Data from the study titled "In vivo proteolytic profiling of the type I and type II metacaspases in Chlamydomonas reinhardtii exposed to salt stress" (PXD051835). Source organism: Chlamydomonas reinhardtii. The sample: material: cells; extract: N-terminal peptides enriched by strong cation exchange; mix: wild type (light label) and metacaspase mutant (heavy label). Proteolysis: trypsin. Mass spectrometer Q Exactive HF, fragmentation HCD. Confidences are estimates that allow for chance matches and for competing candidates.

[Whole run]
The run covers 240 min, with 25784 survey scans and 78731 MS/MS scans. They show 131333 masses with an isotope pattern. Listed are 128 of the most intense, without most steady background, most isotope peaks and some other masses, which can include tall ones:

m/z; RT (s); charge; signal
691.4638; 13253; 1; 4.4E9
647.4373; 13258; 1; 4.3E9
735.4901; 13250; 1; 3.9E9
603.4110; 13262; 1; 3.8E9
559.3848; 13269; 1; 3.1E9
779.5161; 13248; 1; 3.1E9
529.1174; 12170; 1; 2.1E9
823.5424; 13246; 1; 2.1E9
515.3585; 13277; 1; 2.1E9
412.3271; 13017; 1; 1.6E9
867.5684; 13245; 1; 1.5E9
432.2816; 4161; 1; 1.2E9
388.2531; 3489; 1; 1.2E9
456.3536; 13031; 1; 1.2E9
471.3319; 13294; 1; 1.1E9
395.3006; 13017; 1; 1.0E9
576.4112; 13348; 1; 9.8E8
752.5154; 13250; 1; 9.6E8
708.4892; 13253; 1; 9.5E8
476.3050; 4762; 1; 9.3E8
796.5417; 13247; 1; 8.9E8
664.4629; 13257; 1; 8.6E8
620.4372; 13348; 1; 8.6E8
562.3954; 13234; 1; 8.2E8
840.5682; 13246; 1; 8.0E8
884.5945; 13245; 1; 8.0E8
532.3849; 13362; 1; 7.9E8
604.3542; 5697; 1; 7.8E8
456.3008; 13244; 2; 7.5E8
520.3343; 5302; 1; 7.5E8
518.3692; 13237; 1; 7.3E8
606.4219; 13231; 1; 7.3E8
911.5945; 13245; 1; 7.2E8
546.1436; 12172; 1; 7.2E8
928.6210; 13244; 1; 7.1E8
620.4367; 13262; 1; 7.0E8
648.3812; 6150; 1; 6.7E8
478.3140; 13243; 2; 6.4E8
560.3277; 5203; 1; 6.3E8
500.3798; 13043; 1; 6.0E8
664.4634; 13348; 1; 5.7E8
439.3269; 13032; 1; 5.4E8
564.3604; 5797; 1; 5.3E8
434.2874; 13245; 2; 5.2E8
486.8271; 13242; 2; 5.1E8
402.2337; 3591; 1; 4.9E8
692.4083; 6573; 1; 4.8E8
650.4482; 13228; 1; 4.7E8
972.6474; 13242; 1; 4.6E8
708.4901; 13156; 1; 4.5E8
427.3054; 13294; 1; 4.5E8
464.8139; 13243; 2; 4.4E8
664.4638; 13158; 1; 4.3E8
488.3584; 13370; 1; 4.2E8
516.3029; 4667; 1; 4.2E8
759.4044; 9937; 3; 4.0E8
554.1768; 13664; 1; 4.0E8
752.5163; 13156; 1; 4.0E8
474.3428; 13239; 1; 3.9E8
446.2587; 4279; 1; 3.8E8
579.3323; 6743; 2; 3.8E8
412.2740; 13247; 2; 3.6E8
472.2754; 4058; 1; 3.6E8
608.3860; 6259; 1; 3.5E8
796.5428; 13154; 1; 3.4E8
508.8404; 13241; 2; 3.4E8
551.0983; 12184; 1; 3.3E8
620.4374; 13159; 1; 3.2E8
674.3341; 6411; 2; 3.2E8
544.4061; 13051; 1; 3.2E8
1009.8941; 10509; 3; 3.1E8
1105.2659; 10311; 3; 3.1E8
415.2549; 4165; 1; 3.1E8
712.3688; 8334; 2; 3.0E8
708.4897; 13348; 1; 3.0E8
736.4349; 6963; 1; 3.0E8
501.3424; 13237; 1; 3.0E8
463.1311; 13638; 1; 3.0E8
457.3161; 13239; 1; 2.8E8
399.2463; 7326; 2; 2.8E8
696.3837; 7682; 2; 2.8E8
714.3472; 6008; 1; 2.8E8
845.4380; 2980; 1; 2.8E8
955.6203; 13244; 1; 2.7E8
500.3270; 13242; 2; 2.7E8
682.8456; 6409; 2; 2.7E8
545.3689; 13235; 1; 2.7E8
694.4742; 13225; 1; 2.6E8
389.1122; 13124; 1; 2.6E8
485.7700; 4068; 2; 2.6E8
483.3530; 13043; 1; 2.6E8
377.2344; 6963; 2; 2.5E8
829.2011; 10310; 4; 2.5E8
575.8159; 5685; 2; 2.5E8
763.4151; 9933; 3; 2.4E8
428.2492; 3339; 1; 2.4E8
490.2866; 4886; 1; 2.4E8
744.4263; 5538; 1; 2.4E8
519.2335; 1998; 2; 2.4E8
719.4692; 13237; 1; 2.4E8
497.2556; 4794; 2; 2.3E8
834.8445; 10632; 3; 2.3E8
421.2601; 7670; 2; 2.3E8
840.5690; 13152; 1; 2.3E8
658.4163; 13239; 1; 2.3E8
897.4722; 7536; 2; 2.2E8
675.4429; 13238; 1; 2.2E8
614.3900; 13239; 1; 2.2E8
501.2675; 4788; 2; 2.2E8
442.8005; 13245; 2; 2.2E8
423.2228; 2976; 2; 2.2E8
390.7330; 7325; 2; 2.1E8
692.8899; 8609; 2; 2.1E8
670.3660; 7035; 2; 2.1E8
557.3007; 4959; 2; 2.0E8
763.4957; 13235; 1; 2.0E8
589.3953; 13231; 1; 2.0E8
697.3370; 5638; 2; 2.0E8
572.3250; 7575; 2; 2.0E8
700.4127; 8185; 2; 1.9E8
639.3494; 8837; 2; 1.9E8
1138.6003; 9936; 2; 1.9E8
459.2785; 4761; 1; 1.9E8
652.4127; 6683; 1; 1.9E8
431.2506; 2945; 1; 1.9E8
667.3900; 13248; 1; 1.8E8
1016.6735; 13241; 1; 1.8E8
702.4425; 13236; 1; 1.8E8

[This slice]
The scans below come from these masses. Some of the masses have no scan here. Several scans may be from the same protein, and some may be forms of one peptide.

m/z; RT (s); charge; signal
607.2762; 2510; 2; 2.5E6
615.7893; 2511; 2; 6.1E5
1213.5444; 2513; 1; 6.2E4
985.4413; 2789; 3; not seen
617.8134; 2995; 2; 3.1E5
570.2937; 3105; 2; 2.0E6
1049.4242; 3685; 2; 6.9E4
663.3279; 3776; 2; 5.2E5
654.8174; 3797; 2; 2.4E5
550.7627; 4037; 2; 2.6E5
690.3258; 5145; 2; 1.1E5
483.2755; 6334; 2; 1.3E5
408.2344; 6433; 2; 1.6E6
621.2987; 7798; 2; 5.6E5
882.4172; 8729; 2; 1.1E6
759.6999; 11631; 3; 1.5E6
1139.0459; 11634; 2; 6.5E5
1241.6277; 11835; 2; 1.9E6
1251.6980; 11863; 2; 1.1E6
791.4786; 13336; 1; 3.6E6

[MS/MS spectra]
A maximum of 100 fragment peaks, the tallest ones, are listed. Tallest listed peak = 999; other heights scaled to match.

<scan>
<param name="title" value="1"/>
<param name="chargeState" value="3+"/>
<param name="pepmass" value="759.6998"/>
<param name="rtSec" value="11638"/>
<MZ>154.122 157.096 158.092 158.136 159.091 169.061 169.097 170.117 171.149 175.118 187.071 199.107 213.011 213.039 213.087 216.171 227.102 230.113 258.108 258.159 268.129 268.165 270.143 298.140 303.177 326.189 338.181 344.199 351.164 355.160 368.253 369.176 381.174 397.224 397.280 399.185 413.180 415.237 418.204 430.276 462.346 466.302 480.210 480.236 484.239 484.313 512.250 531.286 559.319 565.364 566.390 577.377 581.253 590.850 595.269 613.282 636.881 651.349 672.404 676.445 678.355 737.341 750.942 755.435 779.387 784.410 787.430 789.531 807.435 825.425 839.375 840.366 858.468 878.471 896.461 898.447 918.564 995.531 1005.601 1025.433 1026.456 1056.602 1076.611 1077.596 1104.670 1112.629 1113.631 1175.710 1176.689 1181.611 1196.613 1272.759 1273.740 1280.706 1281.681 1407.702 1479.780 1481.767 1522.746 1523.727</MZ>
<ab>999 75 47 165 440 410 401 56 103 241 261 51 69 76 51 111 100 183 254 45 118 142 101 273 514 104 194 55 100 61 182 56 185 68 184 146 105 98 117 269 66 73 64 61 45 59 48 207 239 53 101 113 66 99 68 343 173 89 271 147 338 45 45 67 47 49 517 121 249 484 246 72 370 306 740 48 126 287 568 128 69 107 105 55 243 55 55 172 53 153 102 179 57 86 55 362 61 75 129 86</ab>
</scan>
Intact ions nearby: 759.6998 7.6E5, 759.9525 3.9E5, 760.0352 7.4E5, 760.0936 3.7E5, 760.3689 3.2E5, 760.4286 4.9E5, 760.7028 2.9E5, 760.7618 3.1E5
Interpreted peaks: 175.118: y1 +R; 303.177: y3 +GA; 418.204: y4 +D; 531.286: y5 +I; 678.355: y6 +F; 825.425: y7 +F; 896.461: y8 +A; 995.531: y9 +V; 1181.611: y10 +W; 1407.702: y12 +PE; 187.071: b2 +[Acetyl]-SG; 258.108: b3 +A; 355.160: b4 +P; 158.092: y1-NH3; 169.061: b2-H2O; 737.341: b8-H2O; 230.113: a3; 298.140: internal PAE; 369.176: internal APAE; 399.185: internal PAET; 413.180: internal PEW; 512.250: internal PEWV; 613.282: internal PAETVD; 159.091: imm(W)
Leading candidate: [Acetyl]-SGAPAETVDPEWVAFFIDGAR (prob. 99%)
From: Uncharacterized protein (CHLRE_12g484500v5, A0A2K3D1P6)

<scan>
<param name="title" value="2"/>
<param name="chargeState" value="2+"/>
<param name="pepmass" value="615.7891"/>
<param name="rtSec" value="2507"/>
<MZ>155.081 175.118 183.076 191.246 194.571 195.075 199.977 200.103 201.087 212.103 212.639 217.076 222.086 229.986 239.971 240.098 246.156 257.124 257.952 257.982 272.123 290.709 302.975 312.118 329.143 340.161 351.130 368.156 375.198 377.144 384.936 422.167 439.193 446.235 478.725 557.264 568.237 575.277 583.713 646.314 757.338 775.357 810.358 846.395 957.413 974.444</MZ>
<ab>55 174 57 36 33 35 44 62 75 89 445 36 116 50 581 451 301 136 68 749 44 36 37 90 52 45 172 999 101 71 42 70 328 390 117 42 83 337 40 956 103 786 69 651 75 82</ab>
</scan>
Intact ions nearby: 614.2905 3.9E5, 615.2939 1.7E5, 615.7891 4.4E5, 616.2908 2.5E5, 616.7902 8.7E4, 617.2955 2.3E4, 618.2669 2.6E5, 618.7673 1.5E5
Interpreted peaks: 175.118: y1 +R; 246.156: y2 +A; 375.198: y3 +E; 446.235: y4 +A; 575.277: y5 +E; 646.314: y6 +A; 775.357: y7 +E; 846.395: y8 +A; 974.444: y9 +Q; 257.124: b2 +QQ; 557.264: y5-H2O; 478.725: y9-H2O^2; 240.098: b2-NH3; 368.156: b3-NH3; 439.193: b4-NH3; 568.237: b5-NH3; 183.076: internal AE-H2O; 200.103: internal QA; 201.087: internal AE; 272.123: internal AEA; 329.143: internal QAE
Leading candidate: QQQAEAEAEAR (prob. 99%)
From: Uncharacterized protein (CHLRE_12g551100v5, A0A2K3D656)

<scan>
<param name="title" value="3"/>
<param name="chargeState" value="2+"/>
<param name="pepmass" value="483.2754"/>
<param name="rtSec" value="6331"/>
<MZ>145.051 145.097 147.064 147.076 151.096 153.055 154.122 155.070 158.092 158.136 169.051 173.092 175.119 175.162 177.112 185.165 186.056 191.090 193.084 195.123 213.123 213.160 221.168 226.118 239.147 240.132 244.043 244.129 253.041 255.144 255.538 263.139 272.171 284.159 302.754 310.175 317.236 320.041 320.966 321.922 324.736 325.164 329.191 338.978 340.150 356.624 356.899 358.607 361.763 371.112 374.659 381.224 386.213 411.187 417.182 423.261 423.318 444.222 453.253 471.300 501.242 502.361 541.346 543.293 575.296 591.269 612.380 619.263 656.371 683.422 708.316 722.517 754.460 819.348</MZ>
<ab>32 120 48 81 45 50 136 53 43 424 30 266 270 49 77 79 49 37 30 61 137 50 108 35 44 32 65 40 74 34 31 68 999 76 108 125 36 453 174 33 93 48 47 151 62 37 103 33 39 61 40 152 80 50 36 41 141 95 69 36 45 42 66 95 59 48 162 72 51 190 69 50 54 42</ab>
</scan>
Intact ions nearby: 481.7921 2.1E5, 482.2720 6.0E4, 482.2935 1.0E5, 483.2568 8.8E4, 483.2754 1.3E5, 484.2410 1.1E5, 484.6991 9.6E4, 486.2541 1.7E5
Interpreted peaks: 175.119: y1 +R; 272.171: y2 +P; 444.222: y4 +GD; 543.293: y5 +V; 656.371: y6 +L; 310.175: b3 +[Gln->pyro-Glu]-QVV; 423.261: b4 +L; 158.092: y1-NH3; 255.144: y2-NH3; 263.139: y5-H2O^2
Leading candidate: [Gln->pyro-Glu]-QVVLVGDPR (prob. 60%)
From: AAA+ ATPase domain-containing protein (CHLRE_09g396139v5, A0A2K3DEK9), if the peptide is right

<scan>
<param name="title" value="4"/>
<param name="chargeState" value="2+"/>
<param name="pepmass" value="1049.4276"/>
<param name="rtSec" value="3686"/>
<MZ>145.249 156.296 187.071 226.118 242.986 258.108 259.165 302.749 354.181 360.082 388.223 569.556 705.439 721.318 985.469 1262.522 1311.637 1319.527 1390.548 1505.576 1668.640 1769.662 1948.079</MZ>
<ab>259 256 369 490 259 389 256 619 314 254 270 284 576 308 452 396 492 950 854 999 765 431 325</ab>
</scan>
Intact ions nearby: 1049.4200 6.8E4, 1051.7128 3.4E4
Interpreted peaks: 388.223: y4; 1262.522: y12; 1319.527: y13 +G; 1390.548: y14 +A; 1505.576: y15 +D; 1668.640: y16 +Y; 1769.662: y17 +T; 187.071: b2 +GE; 258.108: b3 +A
Leading candidate: GEAATYDAGDDEDEEAAAAAR (prob. 90%)
From: DNA-directed RNA polymerase subunit (CHLRE_12g529600v5, A0A2K3D4R2)

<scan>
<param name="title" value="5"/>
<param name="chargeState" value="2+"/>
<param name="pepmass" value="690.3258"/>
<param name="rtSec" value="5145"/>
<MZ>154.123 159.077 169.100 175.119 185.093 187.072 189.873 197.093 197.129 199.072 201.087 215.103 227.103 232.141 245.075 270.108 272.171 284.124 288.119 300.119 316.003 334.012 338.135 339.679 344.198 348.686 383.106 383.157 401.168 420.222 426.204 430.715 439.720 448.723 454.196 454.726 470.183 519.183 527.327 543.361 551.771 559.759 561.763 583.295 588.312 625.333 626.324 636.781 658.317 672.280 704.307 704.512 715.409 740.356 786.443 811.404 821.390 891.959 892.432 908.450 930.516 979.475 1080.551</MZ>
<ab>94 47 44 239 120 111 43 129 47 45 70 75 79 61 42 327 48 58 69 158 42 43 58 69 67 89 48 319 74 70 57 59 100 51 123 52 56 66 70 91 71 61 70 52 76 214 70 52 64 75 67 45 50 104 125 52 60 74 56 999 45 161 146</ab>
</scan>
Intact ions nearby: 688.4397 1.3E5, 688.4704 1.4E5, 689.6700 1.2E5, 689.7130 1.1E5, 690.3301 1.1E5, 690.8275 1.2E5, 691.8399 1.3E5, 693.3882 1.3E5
Interpreted peaks: 175.119: y1 +R; 625.333: y5; 740.356: y6 +D; 811.404: y7 +A; 908.450: y8 +P; 454.726: y8^2; 979.475: y9 +A; 1080.551: y10 +T; 185.093: b2 +[Acetyl]-AA; 300.119: b3 +D; 401.168: b4 +T; 383.157: b4-H2O; 454.196: b5-H2O; 159.077: internal AD-CO; 187.072: internal AD; 270.108: internal ADT-H2O; 284.124: internal PAD; 288.119: internal ADT
Leading candidate: [Acetyl]-AADTAPADSLYSR (prob. 99%)
From: Putative truncated hemoglobin (THB1, A8JAR4)

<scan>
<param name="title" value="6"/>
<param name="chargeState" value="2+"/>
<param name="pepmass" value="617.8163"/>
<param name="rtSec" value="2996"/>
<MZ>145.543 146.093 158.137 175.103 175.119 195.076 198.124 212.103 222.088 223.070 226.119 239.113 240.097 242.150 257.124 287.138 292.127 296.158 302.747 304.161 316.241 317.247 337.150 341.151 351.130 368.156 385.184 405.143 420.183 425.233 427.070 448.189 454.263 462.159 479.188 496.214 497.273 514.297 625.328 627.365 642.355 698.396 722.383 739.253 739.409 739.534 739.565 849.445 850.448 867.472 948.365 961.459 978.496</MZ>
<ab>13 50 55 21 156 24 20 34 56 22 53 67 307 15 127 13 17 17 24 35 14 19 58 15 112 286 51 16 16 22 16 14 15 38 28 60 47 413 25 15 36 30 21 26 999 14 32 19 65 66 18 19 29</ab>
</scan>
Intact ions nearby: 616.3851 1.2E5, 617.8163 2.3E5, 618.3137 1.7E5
Interpreted peaks: 175.119: y1 +R; 304.161: y2 +E; 514.297: y4 +PL; 642.355: y5 +Q; 739.409: y6 +P; 867.472: y7 +Q; 240.097: b2 +[Gln->pyro-Glu]-QQ; 368.156: b3 +Q; 496.214: b4 +Q; 287.138: y2-NH3; 497.273: y4-NH3; 625.328: y5-NH3; 722.383: y6-NH3; 850.448: y7-NH3; 425.233: y7-H2O^2; 978.496: y8-NH3; 222.088: b2-H2O; 223.070: b2-NH3; 351.130: b3-NH3; 479.188: b4-NH3; 212.103: a2; 198.124: internal QP-CO; 226.119: internal QP; 257.124: internal QQ; 385.184: internal QQQ
Leading candidate: [Gln->pyro-Glu]-QQQQPQPLER (prob. 99%)
From: Serine aminopeptidase S33 domain-containing protein (CHLRE_06g255500v5, A0A2K3DMA1)

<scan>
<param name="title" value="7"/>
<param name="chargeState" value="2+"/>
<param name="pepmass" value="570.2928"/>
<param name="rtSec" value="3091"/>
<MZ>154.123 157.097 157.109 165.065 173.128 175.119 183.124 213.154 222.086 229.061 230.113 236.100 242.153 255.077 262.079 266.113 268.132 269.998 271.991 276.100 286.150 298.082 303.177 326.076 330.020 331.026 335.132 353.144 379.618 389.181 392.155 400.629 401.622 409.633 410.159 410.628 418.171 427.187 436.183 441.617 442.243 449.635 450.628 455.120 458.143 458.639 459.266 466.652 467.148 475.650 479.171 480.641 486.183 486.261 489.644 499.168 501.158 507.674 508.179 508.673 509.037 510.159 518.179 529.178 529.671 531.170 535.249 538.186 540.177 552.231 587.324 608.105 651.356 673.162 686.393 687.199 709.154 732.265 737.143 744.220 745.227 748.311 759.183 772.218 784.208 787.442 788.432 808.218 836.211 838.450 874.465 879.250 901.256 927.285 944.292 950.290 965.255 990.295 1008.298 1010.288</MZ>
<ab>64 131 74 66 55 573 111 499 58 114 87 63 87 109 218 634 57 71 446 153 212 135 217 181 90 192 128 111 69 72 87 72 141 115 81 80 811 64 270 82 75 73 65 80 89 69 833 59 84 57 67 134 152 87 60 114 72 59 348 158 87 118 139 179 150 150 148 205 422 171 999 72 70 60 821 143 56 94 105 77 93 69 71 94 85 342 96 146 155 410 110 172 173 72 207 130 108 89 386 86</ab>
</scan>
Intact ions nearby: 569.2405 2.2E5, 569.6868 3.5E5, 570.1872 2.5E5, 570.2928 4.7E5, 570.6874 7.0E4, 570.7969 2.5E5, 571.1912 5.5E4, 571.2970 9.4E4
Interpreted peaks: 175.119: y1 +R; 303.177: y2 +Q; 459.266: y4 +GV; 587.324: y5 +Q; 686.393: y6 +V; 787.442: y7 +T; 874.465: y8 +S; 486.261: y9^2 +P; 266.113: b3 +[Gln->pyro-Glu]-QGP; 353.144: b4 +S; 157.109: y1-H2O; 286.150: y2-NH3; 442.243: y4-NH3; 335.132: b4-H2O; 436.183: b5-H2O; 535.249: b6-H2O
Leading candidate: [Gln->pyro-Glu]-QGPSTVQGVQR (prob. 99%)
From: Reverse transcriptase domain-containing protein (CHLRE_03g208550v5, A0A2K3DYW5)

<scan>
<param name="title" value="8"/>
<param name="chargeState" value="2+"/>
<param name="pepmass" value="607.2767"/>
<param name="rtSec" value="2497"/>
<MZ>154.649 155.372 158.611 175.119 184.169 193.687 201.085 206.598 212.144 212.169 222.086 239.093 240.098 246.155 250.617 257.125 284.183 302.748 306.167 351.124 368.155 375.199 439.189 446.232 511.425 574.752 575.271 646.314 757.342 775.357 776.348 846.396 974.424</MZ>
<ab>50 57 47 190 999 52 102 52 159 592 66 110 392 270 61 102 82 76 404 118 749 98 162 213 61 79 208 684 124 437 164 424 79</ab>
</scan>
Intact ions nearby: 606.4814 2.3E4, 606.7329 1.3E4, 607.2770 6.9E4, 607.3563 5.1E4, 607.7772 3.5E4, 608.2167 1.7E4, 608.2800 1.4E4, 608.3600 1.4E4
Compared with scan 2, the neutral mass is about 17.02 Da lighter. Recurring here: that scan's y1, y2, y3, y4, y5, y6, y7 and y8. Shifted by that mass: that scan's b2 to 240.098.
Interpreted peaks: 175.119: y1 +R; 246.155: y2 +A; 375.199: y3 +E; 446.232: y4 +A; 575.271: y5 +E; 646.314: y6 +A; 775.357: y7 +E; 846.396: y8 +A; 240.098: b2 +[Gln->pyro-Glu]-QQ; 368.155: b3 +Q; 439.189: b4 +A; 757.342: y7-H2O; 222.086: b2-H2O; 351.124: b3-NH3; 201.085: internal AE; 257.125: internal QQ
Leading candidate: [Gln->pyro-Glu]-QQQAEAEAEAR (prob. 99%)
From: Uncharacterized protein (CHLRE_12g551100v5, A0A2K3D656)

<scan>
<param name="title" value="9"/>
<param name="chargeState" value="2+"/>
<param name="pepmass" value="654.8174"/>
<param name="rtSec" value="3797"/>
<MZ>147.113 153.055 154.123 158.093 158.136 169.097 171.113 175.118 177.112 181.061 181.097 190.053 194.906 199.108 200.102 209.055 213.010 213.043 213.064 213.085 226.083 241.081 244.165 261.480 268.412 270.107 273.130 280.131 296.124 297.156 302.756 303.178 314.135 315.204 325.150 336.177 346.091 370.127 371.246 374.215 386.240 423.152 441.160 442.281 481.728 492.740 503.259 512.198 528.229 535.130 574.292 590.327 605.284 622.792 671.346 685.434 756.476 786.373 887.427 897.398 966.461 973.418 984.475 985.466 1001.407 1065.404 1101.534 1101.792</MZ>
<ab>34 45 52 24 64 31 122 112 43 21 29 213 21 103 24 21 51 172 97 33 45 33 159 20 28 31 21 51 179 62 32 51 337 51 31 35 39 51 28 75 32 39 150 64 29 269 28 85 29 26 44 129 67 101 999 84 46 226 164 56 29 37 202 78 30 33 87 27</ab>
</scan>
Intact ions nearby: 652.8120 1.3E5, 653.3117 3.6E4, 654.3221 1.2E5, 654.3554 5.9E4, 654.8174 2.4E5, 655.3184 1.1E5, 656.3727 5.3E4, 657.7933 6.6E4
Interpreted peaks: 175.118: y1 +R; 303.178: y2 +Q; 374.215: y3 +A; 503.259: y4 +E; 574.292: y5 +A; 671.346: y6 +P; 336.177: y6^2; 786.373: y7 +D; 887.427: y8 +T; 984.475: y9 +P; 492.740: y9^2; 226.083: b2 +[Gln->pyro-Glu]-QN; 325.150: b3 +V; 158.093: y1-NH3; 966.461: y9-H2O; 209.055: b2-NH3; 297.156: a3; 169.097: internal PA; 171.113: internal PT-CO; 181.097: internal PT-H2O; 199.108: internal PT; 200.102: internal AQ; 213.085: internal DP; 296.124: internal PTD-H2O; 314.135: internal PTD
Leading candidate: [Gln->pyro-Glu]-QNVPTDPAEAQR (prob. 99%)
From: RRM domain-containing protein (CHLRE_16g695450v5, A0A2K3CSA5)

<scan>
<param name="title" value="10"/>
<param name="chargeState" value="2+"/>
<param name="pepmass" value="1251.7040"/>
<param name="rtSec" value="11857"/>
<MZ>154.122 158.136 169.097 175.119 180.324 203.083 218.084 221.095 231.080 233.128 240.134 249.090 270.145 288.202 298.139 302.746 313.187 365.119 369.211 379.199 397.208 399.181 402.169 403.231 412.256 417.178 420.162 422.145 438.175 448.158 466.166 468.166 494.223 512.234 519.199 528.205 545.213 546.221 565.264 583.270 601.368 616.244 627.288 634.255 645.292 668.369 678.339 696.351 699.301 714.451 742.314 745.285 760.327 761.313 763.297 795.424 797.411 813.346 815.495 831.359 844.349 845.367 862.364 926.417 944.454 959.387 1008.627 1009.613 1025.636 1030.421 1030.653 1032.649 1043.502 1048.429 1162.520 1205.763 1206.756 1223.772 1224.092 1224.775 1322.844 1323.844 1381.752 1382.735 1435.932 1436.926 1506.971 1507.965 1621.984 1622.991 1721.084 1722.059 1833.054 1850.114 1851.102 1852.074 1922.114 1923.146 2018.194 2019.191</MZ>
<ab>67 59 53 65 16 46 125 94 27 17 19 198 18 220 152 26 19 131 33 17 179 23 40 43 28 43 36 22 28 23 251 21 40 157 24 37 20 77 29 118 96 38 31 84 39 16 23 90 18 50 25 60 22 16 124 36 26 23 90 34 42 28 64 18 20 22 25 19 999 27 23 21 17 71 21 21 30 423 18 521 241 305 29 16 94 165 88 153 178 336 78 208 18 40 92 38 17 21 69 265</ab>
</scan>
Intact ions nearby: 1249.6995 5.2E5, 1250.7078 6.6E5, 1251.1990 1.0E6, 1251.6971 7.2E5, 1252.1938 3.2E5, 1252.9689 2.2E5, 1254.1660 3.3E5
Interpreted peaks: none made
Leading candidate: none found

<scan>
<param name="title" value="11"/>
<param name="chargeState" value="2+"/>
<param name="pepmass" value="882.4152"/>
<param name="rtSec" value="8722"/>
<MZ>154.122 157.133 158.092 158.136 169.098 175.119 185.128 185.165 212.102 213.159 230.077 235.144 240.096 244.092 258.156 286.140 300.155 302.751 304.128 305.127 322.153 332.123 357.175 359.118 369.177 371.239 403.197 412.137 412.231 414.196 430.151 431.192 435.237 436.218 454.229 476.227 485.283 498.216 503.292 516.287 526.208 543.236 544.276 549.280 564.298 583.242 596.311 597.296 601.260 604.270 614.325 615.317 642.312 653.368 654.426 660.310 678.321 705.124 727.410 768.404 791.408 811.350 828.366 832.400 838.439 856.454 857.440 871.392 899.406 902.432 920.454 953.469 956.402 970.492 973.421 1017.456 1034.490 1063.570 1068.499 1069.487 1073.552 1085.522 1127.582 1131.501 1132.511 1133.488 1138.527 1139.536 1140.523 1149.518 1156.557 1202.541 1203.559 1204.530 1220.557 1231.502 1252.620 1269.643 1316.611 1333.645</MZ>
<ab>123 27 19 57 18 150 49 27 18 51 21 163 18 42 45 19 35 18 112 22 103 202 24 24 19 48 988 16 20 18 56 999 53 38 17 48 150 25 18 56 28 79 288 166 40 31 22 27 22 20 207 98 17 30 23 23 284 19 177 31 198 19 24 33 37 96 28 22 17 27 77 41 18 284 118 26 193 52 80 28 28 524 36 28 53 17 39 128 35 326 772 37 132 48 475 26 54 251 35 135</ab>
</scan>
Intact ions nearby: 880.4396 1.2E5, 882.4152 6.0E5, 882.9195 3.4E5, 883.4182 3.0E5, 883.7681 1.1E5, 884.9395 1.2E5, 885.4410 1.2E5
Interpreted peaks: 175.119: y1 +R; 322.153: y2 +M[Oxidation]; 435.237: y3 +L; 549.280: y4 +N; 678.321: y5 +E; 791.408: y6 +I; 920.454: y7 +E; 1034.490: y8 +N; 1149.518: y9 +D; 1220.557: y10 +A; 1333.645: y11 +L; 332.123: b3 +[Gln->pyro-Glu]-QGY; 431.192: b4 +V; 544.276: b5 +L; 615.317: b6 +A; 973.421: b9 +DNE; 158.092: y1-NH3; 258.156: y2-CH4SO; 305.127: y2-NH3; 371.239: y3-CH4SO; 485.283: y4-CH4SO; 614.325: y5-CH4SO; 660.310: y5-H2O; 727.410: y6-CH4SO; 856.454: y7-CH4SO; 902.432: y7-H2O; 970.492: y8-CH4SO; 1017.456: y8-NH3; 1085.522: y9-CH4SO; 1131.501: y9-H2O; 1156.557: y10-CH4SO; 1202.541: y10-H2O; 1269.643: y11-CH4SO; 1316.611: y11-NH3; 597.296: b6-H2O; 956.402: b9-NH3; 1068.499: b10-H2O; 1069.487: b10-NH3; 304.128: a3; 403.197: a4; 157.133: internal LA-CO; 185.128: internal LA; 185.165: internal VL-CO; 213.159: internal VL; 230.077: internal DN; 244.092: internal NE; 300.155: internal LAD; 357.175: internal NEI; 359.118: internal DNE; 414.196: internal LADN
Leading candidate: [Gln->pyro-Glu]-QGYVLADNEIENLM[Oxidation]R (prob. 99%)
From: Uncharacterized protein (CHLRE_08g382800v5, A0A2K3DI58)

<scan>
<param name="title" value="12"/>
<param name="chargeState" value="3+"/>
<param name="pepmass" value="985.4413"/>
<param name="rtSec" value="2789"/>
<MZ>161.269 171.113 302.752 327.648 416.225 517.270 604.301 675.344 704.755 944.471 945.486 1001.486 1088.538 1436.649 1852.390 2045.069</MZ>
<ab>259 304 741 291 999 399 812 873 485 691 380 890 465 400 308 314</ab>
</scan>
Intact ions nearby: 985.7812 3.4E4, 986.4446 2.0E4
Interpreted peaks: 416.225: y4; 517.270: y5 +T; 604.301: y6 +S; 675.344: y7 +A; 944.471: y10 +PTA; 1001.486: y11 +G; 1088.538: y12 +S; 1436.649: y16; 171.113: b2 +VA
Leading candidate: VAASPQATADSGNSSSSSSSSSGPTAASTPSGR (prob. 90%)
From: Uncharacterized protein (CHLRE_03g165550v5, A0A2K3DWP5)

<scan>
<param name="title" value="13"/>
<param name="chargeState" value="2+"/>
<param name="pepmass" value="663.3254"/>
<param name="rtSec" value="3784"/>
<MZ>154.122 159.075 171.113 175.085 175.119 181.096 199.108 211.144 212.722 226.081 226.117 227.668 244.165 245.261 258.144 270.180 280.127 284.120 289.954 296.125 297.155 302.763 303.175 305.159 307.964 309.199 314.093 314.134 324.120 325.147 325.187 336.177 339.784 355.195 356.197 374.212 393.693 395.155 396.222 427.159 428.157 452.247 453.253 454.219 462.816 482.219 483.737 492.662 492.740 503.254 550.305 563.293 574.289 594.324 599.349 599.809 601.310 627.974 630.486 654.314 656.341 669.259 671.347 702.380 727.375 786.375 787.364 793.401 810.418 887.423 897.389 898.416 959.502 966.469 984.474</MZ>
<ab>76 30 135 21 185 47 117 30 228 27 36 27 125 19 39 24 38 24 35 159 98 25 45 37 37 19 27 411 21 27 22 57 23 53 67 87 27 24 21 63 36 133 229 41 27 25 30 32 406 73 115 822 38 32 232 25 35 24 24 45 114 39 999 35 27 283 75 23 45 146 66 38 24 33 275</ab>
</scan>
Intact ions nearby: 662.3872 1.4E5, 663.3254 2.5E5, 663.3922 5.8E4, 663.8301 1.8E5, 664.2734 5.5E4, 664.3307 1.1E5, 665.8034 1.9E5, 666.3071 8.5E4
Compared with scan 9, this peptide measures about 17.02 Da heavier. The peaks in common include scan 9's y4, y5, y6, y6^2, y7, y8, y9 and y9^2.
Interpreted peaks: 175.119: y1 +R; 303.175: y2 +Q; 374.212: y3 +A; 503.254: y4 +E; 574.289: y5 +A; 671.347: y6 +P; 336.177: y6^2; 786.375: y7 +D; 393.693: y7^2; 887.423: y8 +T; 984.474: y9 +P; 492.740: y9^2; 966.469: y9-H2O; 483.737: y9-H2O^2; 226.081: b2-NH3; 325.147: b3-NH3; 654.314: parent-H2O^2; 296.125: internal PTD-H2O; 314.134: internal PTD
Leading candidate: QNVPTDPAEAQR (prob. 99%)
From: RRM domain-containing protein (CHLRE_16g695450v5, A0A2K3CSA5)

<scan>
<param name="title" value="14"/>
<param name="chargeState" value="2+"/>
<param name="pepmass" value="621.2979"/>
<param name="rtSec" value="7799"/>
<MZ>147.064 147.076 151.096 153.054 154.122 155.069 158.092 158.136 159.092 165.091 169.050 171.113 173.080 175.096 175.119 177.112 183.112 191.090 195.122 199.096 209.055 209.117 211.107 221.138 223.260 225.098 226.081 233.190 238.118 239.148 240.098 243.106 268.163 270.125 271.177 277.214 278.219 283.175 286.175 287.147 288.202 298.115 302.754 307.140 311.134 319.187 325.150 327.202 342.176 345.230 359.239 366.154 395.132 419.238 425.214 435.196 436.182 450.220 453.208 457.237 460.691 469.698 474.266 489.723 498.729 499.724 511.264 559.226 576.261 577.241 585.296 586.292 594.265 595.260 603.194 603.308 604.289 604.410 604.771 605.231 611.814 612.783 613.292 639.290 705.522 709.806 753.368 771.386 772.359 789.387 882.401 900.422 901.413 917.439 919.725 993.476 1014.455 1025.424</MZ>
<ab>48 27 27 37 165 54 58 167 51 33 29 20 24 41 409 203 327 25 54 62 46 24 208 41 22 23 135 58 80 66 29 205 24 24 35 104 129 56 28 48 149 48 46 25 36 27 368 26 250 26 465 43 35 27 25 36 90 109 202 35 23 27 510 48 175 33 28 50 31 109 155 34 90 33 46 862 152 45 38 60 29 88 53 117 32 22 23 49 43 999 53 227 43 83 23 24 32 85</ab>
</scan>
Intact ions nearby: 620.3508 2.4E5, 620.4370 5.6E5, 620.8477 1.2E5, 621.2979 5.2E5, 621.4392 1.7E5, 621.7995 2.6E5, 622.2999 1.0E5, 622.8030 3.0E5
Interpreted peaks: 175.119: y1 +R; 288.202: y2 +L; 359.239: y3 +A; 474.266: y4 +D; 603.308: y5 +E; 789.387: y6 +W; 917.439: y7 +Q; 211.107: b2 +[Gln->pyro-Glu]-QV; 325.150: b3 +N; 453.208: b4 +Q; 639.290: b5 +W; 158.092: y1-NH3; 271.177: y2-NH3; 457.237: y4-NH3; 585.296: y5-H2O; 772.359: y6-NH3; 900.422: y7-NH3; 450.220: y7-H2O^2; 1014.455: y8-NH3; 307.140: b3-H2O; 435.196: b4-H2O; 436.182: b4-NH3; 183.112: a2; 425.214: a4; 612.783: parent-NH3^2; 243.106: internal NQ; 342.176: internal VNQ; 159.092: imm(W)
Leading candidate: [Gln->pyro-Glu]-QVNQWEDALR (prob. 99%)
From: Intraflagellar transport protein 172 (IFT172, Q5DM57)

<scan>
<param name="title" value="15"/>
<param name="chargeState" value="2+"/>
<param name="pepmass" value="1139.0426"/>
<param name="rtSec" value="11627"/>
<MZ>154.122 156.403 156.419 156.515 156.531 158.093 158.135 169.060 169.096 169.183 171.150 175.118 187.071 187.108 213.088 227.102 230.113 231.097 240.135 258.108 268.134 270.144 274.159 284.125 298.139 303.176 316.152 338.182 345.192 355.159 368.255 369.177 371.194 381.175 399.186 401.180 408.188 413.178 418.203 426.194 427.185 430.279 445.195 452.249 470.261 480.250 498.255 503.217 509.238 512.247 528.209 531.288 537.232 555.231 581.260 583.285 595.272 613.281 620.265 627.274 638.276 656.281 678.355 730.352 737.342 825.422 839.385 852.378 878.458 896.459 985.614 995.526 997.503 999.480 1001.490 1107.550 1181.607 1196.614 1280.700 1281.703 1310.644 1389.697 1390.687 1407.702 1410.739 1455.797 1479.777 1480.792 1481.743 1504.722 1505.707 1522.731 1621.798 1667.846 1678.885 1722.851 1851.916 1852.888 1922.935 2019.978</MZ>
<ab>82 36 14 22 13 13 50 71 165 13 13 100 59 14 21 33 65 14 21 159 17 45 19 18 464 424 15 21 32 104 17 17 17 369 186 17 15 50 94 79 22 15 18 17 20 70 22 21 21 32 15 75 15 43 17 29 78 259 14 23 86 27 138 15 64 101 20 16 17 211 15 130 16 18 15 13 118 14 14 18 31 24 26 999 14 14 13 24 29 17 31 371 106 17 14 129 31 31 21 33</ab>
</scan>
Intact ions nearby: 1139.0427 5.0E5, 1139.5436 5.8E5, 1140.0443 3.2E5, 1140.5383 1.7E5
Same neutral mass as scan 1, at another charge and at about the same time. The peaks in common include scan 1's y4, y5, y6, y7, y8, y9, y10 and y12.
Interpreted peaks: 175.118: y1 +R; 303.176: y3 +GA; 418.203: y4 +D; 531.288: y5 +I; 678.355: y6 +F; 825.422: y7 +F; 896.459: y8 +A; 995.526: y9 +V; 1181.607: y10 +W; 1310.644: y11 +E; 1407.702: y12 +P; 1522.731: y13 +D; 1621.798: y14 +V; 1722.851: y15 +T; 1922.935: y17 +AE; 2019.978: y18 +P; 187.071: b2 +[Acetyl]-SG; 258.108: b3 +A; 355.159: b4 +P; 426.194: b5 +A; 656.281: b7 +ET; 158.093: y1-NH3; 401.180: y4-NH3; 878.458: y8-H2O; 1389.697: y12-H2O; 1390.687: y12-NH3; 1504.722: y13-H2O; 1505.707: y13-NH3; 1001.490: y18-H2O^2; 169.060: b2-H2O; 408.188: b5-H2O; 537.232: b6-H2O; 638.276: b7-H2O; 737.342: b8-H2O; 852.378: b9-H2O; 230.113: a3; 169.096: internal AP; 213.088: internal DP; 227.102: internal PE; 231.097: internal ET; 240.135: internal APA; 298.139: internal PAE; 316.152: internal TVD; 369.177: internal APAE; 399.186: internal PAET; 413.178: internal PEW; 445.195: internal ETVD; 498.255: internal PAETV; 512.247: internal PEWV; 528.209: internal DPEW; 583.285: internal PEWVA; 613.281: internal PAETVD; 730.352: internal PEWVAF
Leading candidate: [Acetyl]-SGAPAETVDPEWVAFFIDGAR (prob. 99%)
From: Uncharacterized protein (CHLRE_12g484500v5, A0A2K3D1P6)

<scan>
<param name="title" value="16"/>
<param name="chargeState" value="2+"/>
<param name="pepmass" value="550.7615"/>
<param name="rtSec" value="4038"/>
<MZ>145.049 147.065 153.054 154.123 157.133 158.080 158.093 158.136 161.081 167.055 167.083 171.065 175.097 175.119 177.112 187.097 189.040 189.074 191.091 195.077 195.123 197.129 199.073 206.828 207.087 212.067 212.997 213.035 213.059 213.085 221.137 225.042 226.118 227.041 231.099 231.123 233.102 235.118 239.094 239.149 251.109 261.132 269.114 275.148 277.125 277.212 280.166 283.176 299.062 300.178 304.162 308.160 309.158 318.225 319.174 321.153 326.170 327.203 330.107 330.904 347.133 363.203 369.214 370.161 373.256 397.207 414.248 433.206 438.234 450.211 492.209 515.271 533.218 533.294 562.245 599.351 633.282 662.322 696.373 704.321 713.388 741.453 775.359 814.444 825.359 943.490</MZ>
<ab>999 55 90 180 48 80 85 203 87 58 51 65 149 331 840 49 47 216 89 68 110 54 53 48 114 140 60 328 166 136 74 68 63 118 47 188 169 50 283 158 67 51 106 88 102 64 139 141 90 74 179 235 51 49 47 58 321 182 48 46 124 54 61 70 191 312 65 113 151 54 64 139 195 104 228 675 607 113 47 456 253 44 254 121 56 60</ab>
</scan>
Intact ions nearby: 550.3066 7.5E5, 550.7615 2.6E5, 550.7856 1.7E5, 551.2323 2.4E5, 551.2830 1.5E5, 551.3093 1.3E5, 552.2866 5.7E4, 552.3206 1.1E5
Interpreted peaks: 175.119: y1 +R; 304.162: y2 +E; 433.206: y3 +E; 562.245: y4 +E; 633.282: y5 +A; 704.321: y6 +A; 775.359: y7 +A; 213.085: b2 +[Gln->pyro-Glu]-QT; 326.170: b3 +L; 397.207: b4 +A; 158.093: y1-NH3; 195.077: b2-H2O; 308.160: b3-H2O; 369.214: a4; 327.203: internal LAAA
Leading candidate: [Gln->pyro-Glu]-QTLAAAEEER (prob. 99%)
From: Uncharacterized protein (CHLRE_02g080800v5, A0A2K3E0I4)

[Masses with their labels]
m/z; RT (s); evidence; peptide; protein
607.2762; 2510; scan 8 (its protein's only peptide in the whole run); [Gln->pyro-Glu]-QQQAEAEAEAR; Uncharacterized protein (A0A2K3D656) (rests on one peptide)
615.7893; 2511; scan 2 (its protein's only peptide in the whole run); QQQAEAEAEAR; Uncharacterized protein (A0A2K3D656) (rests on one peptide)
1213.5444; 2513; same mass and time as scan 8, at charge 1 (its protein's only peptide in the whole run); [Gln->pyro-Glu]-QQQAEAEAEAR; Uncharacterized protein (A0A2K3D656) (rests on one peptide)
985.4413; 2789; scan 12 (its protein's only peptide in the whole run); VAASPQATADSGNSSSSSSSSSGPTAASTPSGR; Uncharacterized protein (A0A2K3DWP5) (rests on one peptide)
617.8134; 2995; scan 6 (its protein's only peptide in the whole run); [Gln->pyro-Glu]-QQQQPQPLER; Serine aminopeptidase S33 domain-containing protein (A0A2K3DMA1) (rests on one peptide)
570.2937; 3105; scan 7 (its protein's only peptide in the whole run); [Gln->pyro-Glu]-QGPSTVQGVQR; Reverse transcriptase domain-containing protein (A0A2K3DYW5) (rests on one peptide)
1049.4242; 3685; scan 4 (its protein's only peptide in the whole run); GEAATYDAGDDEDEEAAAAAR; DNA-directed RNA polymerase subunit (A0A2K3D4R2) (rests on one peptide)
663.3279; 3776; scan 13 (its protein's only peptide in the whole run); QNVPTDPAEAQR; RRM domain-containing protein (A0A2K3CSA5) (rests on one peptide)
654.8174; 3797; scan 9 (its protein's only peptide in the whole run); [Gln->pyro-Glu]-QNVPTDPAEAQR; RRM domain-containing protein (A0A2K3CSA5) (rests on one peptide)
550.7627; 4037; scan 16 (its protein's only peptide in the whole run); [Gln->pyro-Glu]-QTLAAAEEER; Uncharacterized protein (A0A2K3E0I4) (rests on one peptide)
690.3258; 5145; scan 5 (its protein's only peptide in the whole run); [Acetyl]-AADTAPADSLYSR; THB1 (rests on one peptide)
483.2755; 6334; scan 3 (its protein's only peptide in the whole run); [Gln->pyro-Glu]-QVVLVGDPR (uncertain); AAA+ ATPase domain-containing protein (A0A2K3DEK9), if the peptide is right (rests on one peptide)
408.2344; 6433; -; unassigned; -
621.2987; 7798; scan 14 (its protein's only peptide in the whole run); [Gln->pyro-Glu]-QVNQWEDALR; IFT172 (rests on one peptide)
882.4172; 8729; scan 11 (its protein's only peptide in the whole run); [Gln->pyro-Glu]-QGYVLADNEIENLM[Oxidation]R; Uncharacterized protein (A0A2K3DI58) (rests on one peptide)
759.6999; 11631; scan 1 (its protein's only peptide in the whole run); [Acetyl]-SGAPAETVDPEWVAFFIDGAR; Uncharacterized protein (A0A2K3D1P6) (rests on one peptide)
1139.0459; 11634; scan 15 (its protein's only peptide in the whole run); [Acetyl]-SGAPAETVDPEWVAFFIDGAR; Uncharacterized protein (A0A2K3D1P6) (rests on one peptide)
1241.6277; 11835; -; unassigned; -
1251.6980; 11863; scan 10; unassigned; -
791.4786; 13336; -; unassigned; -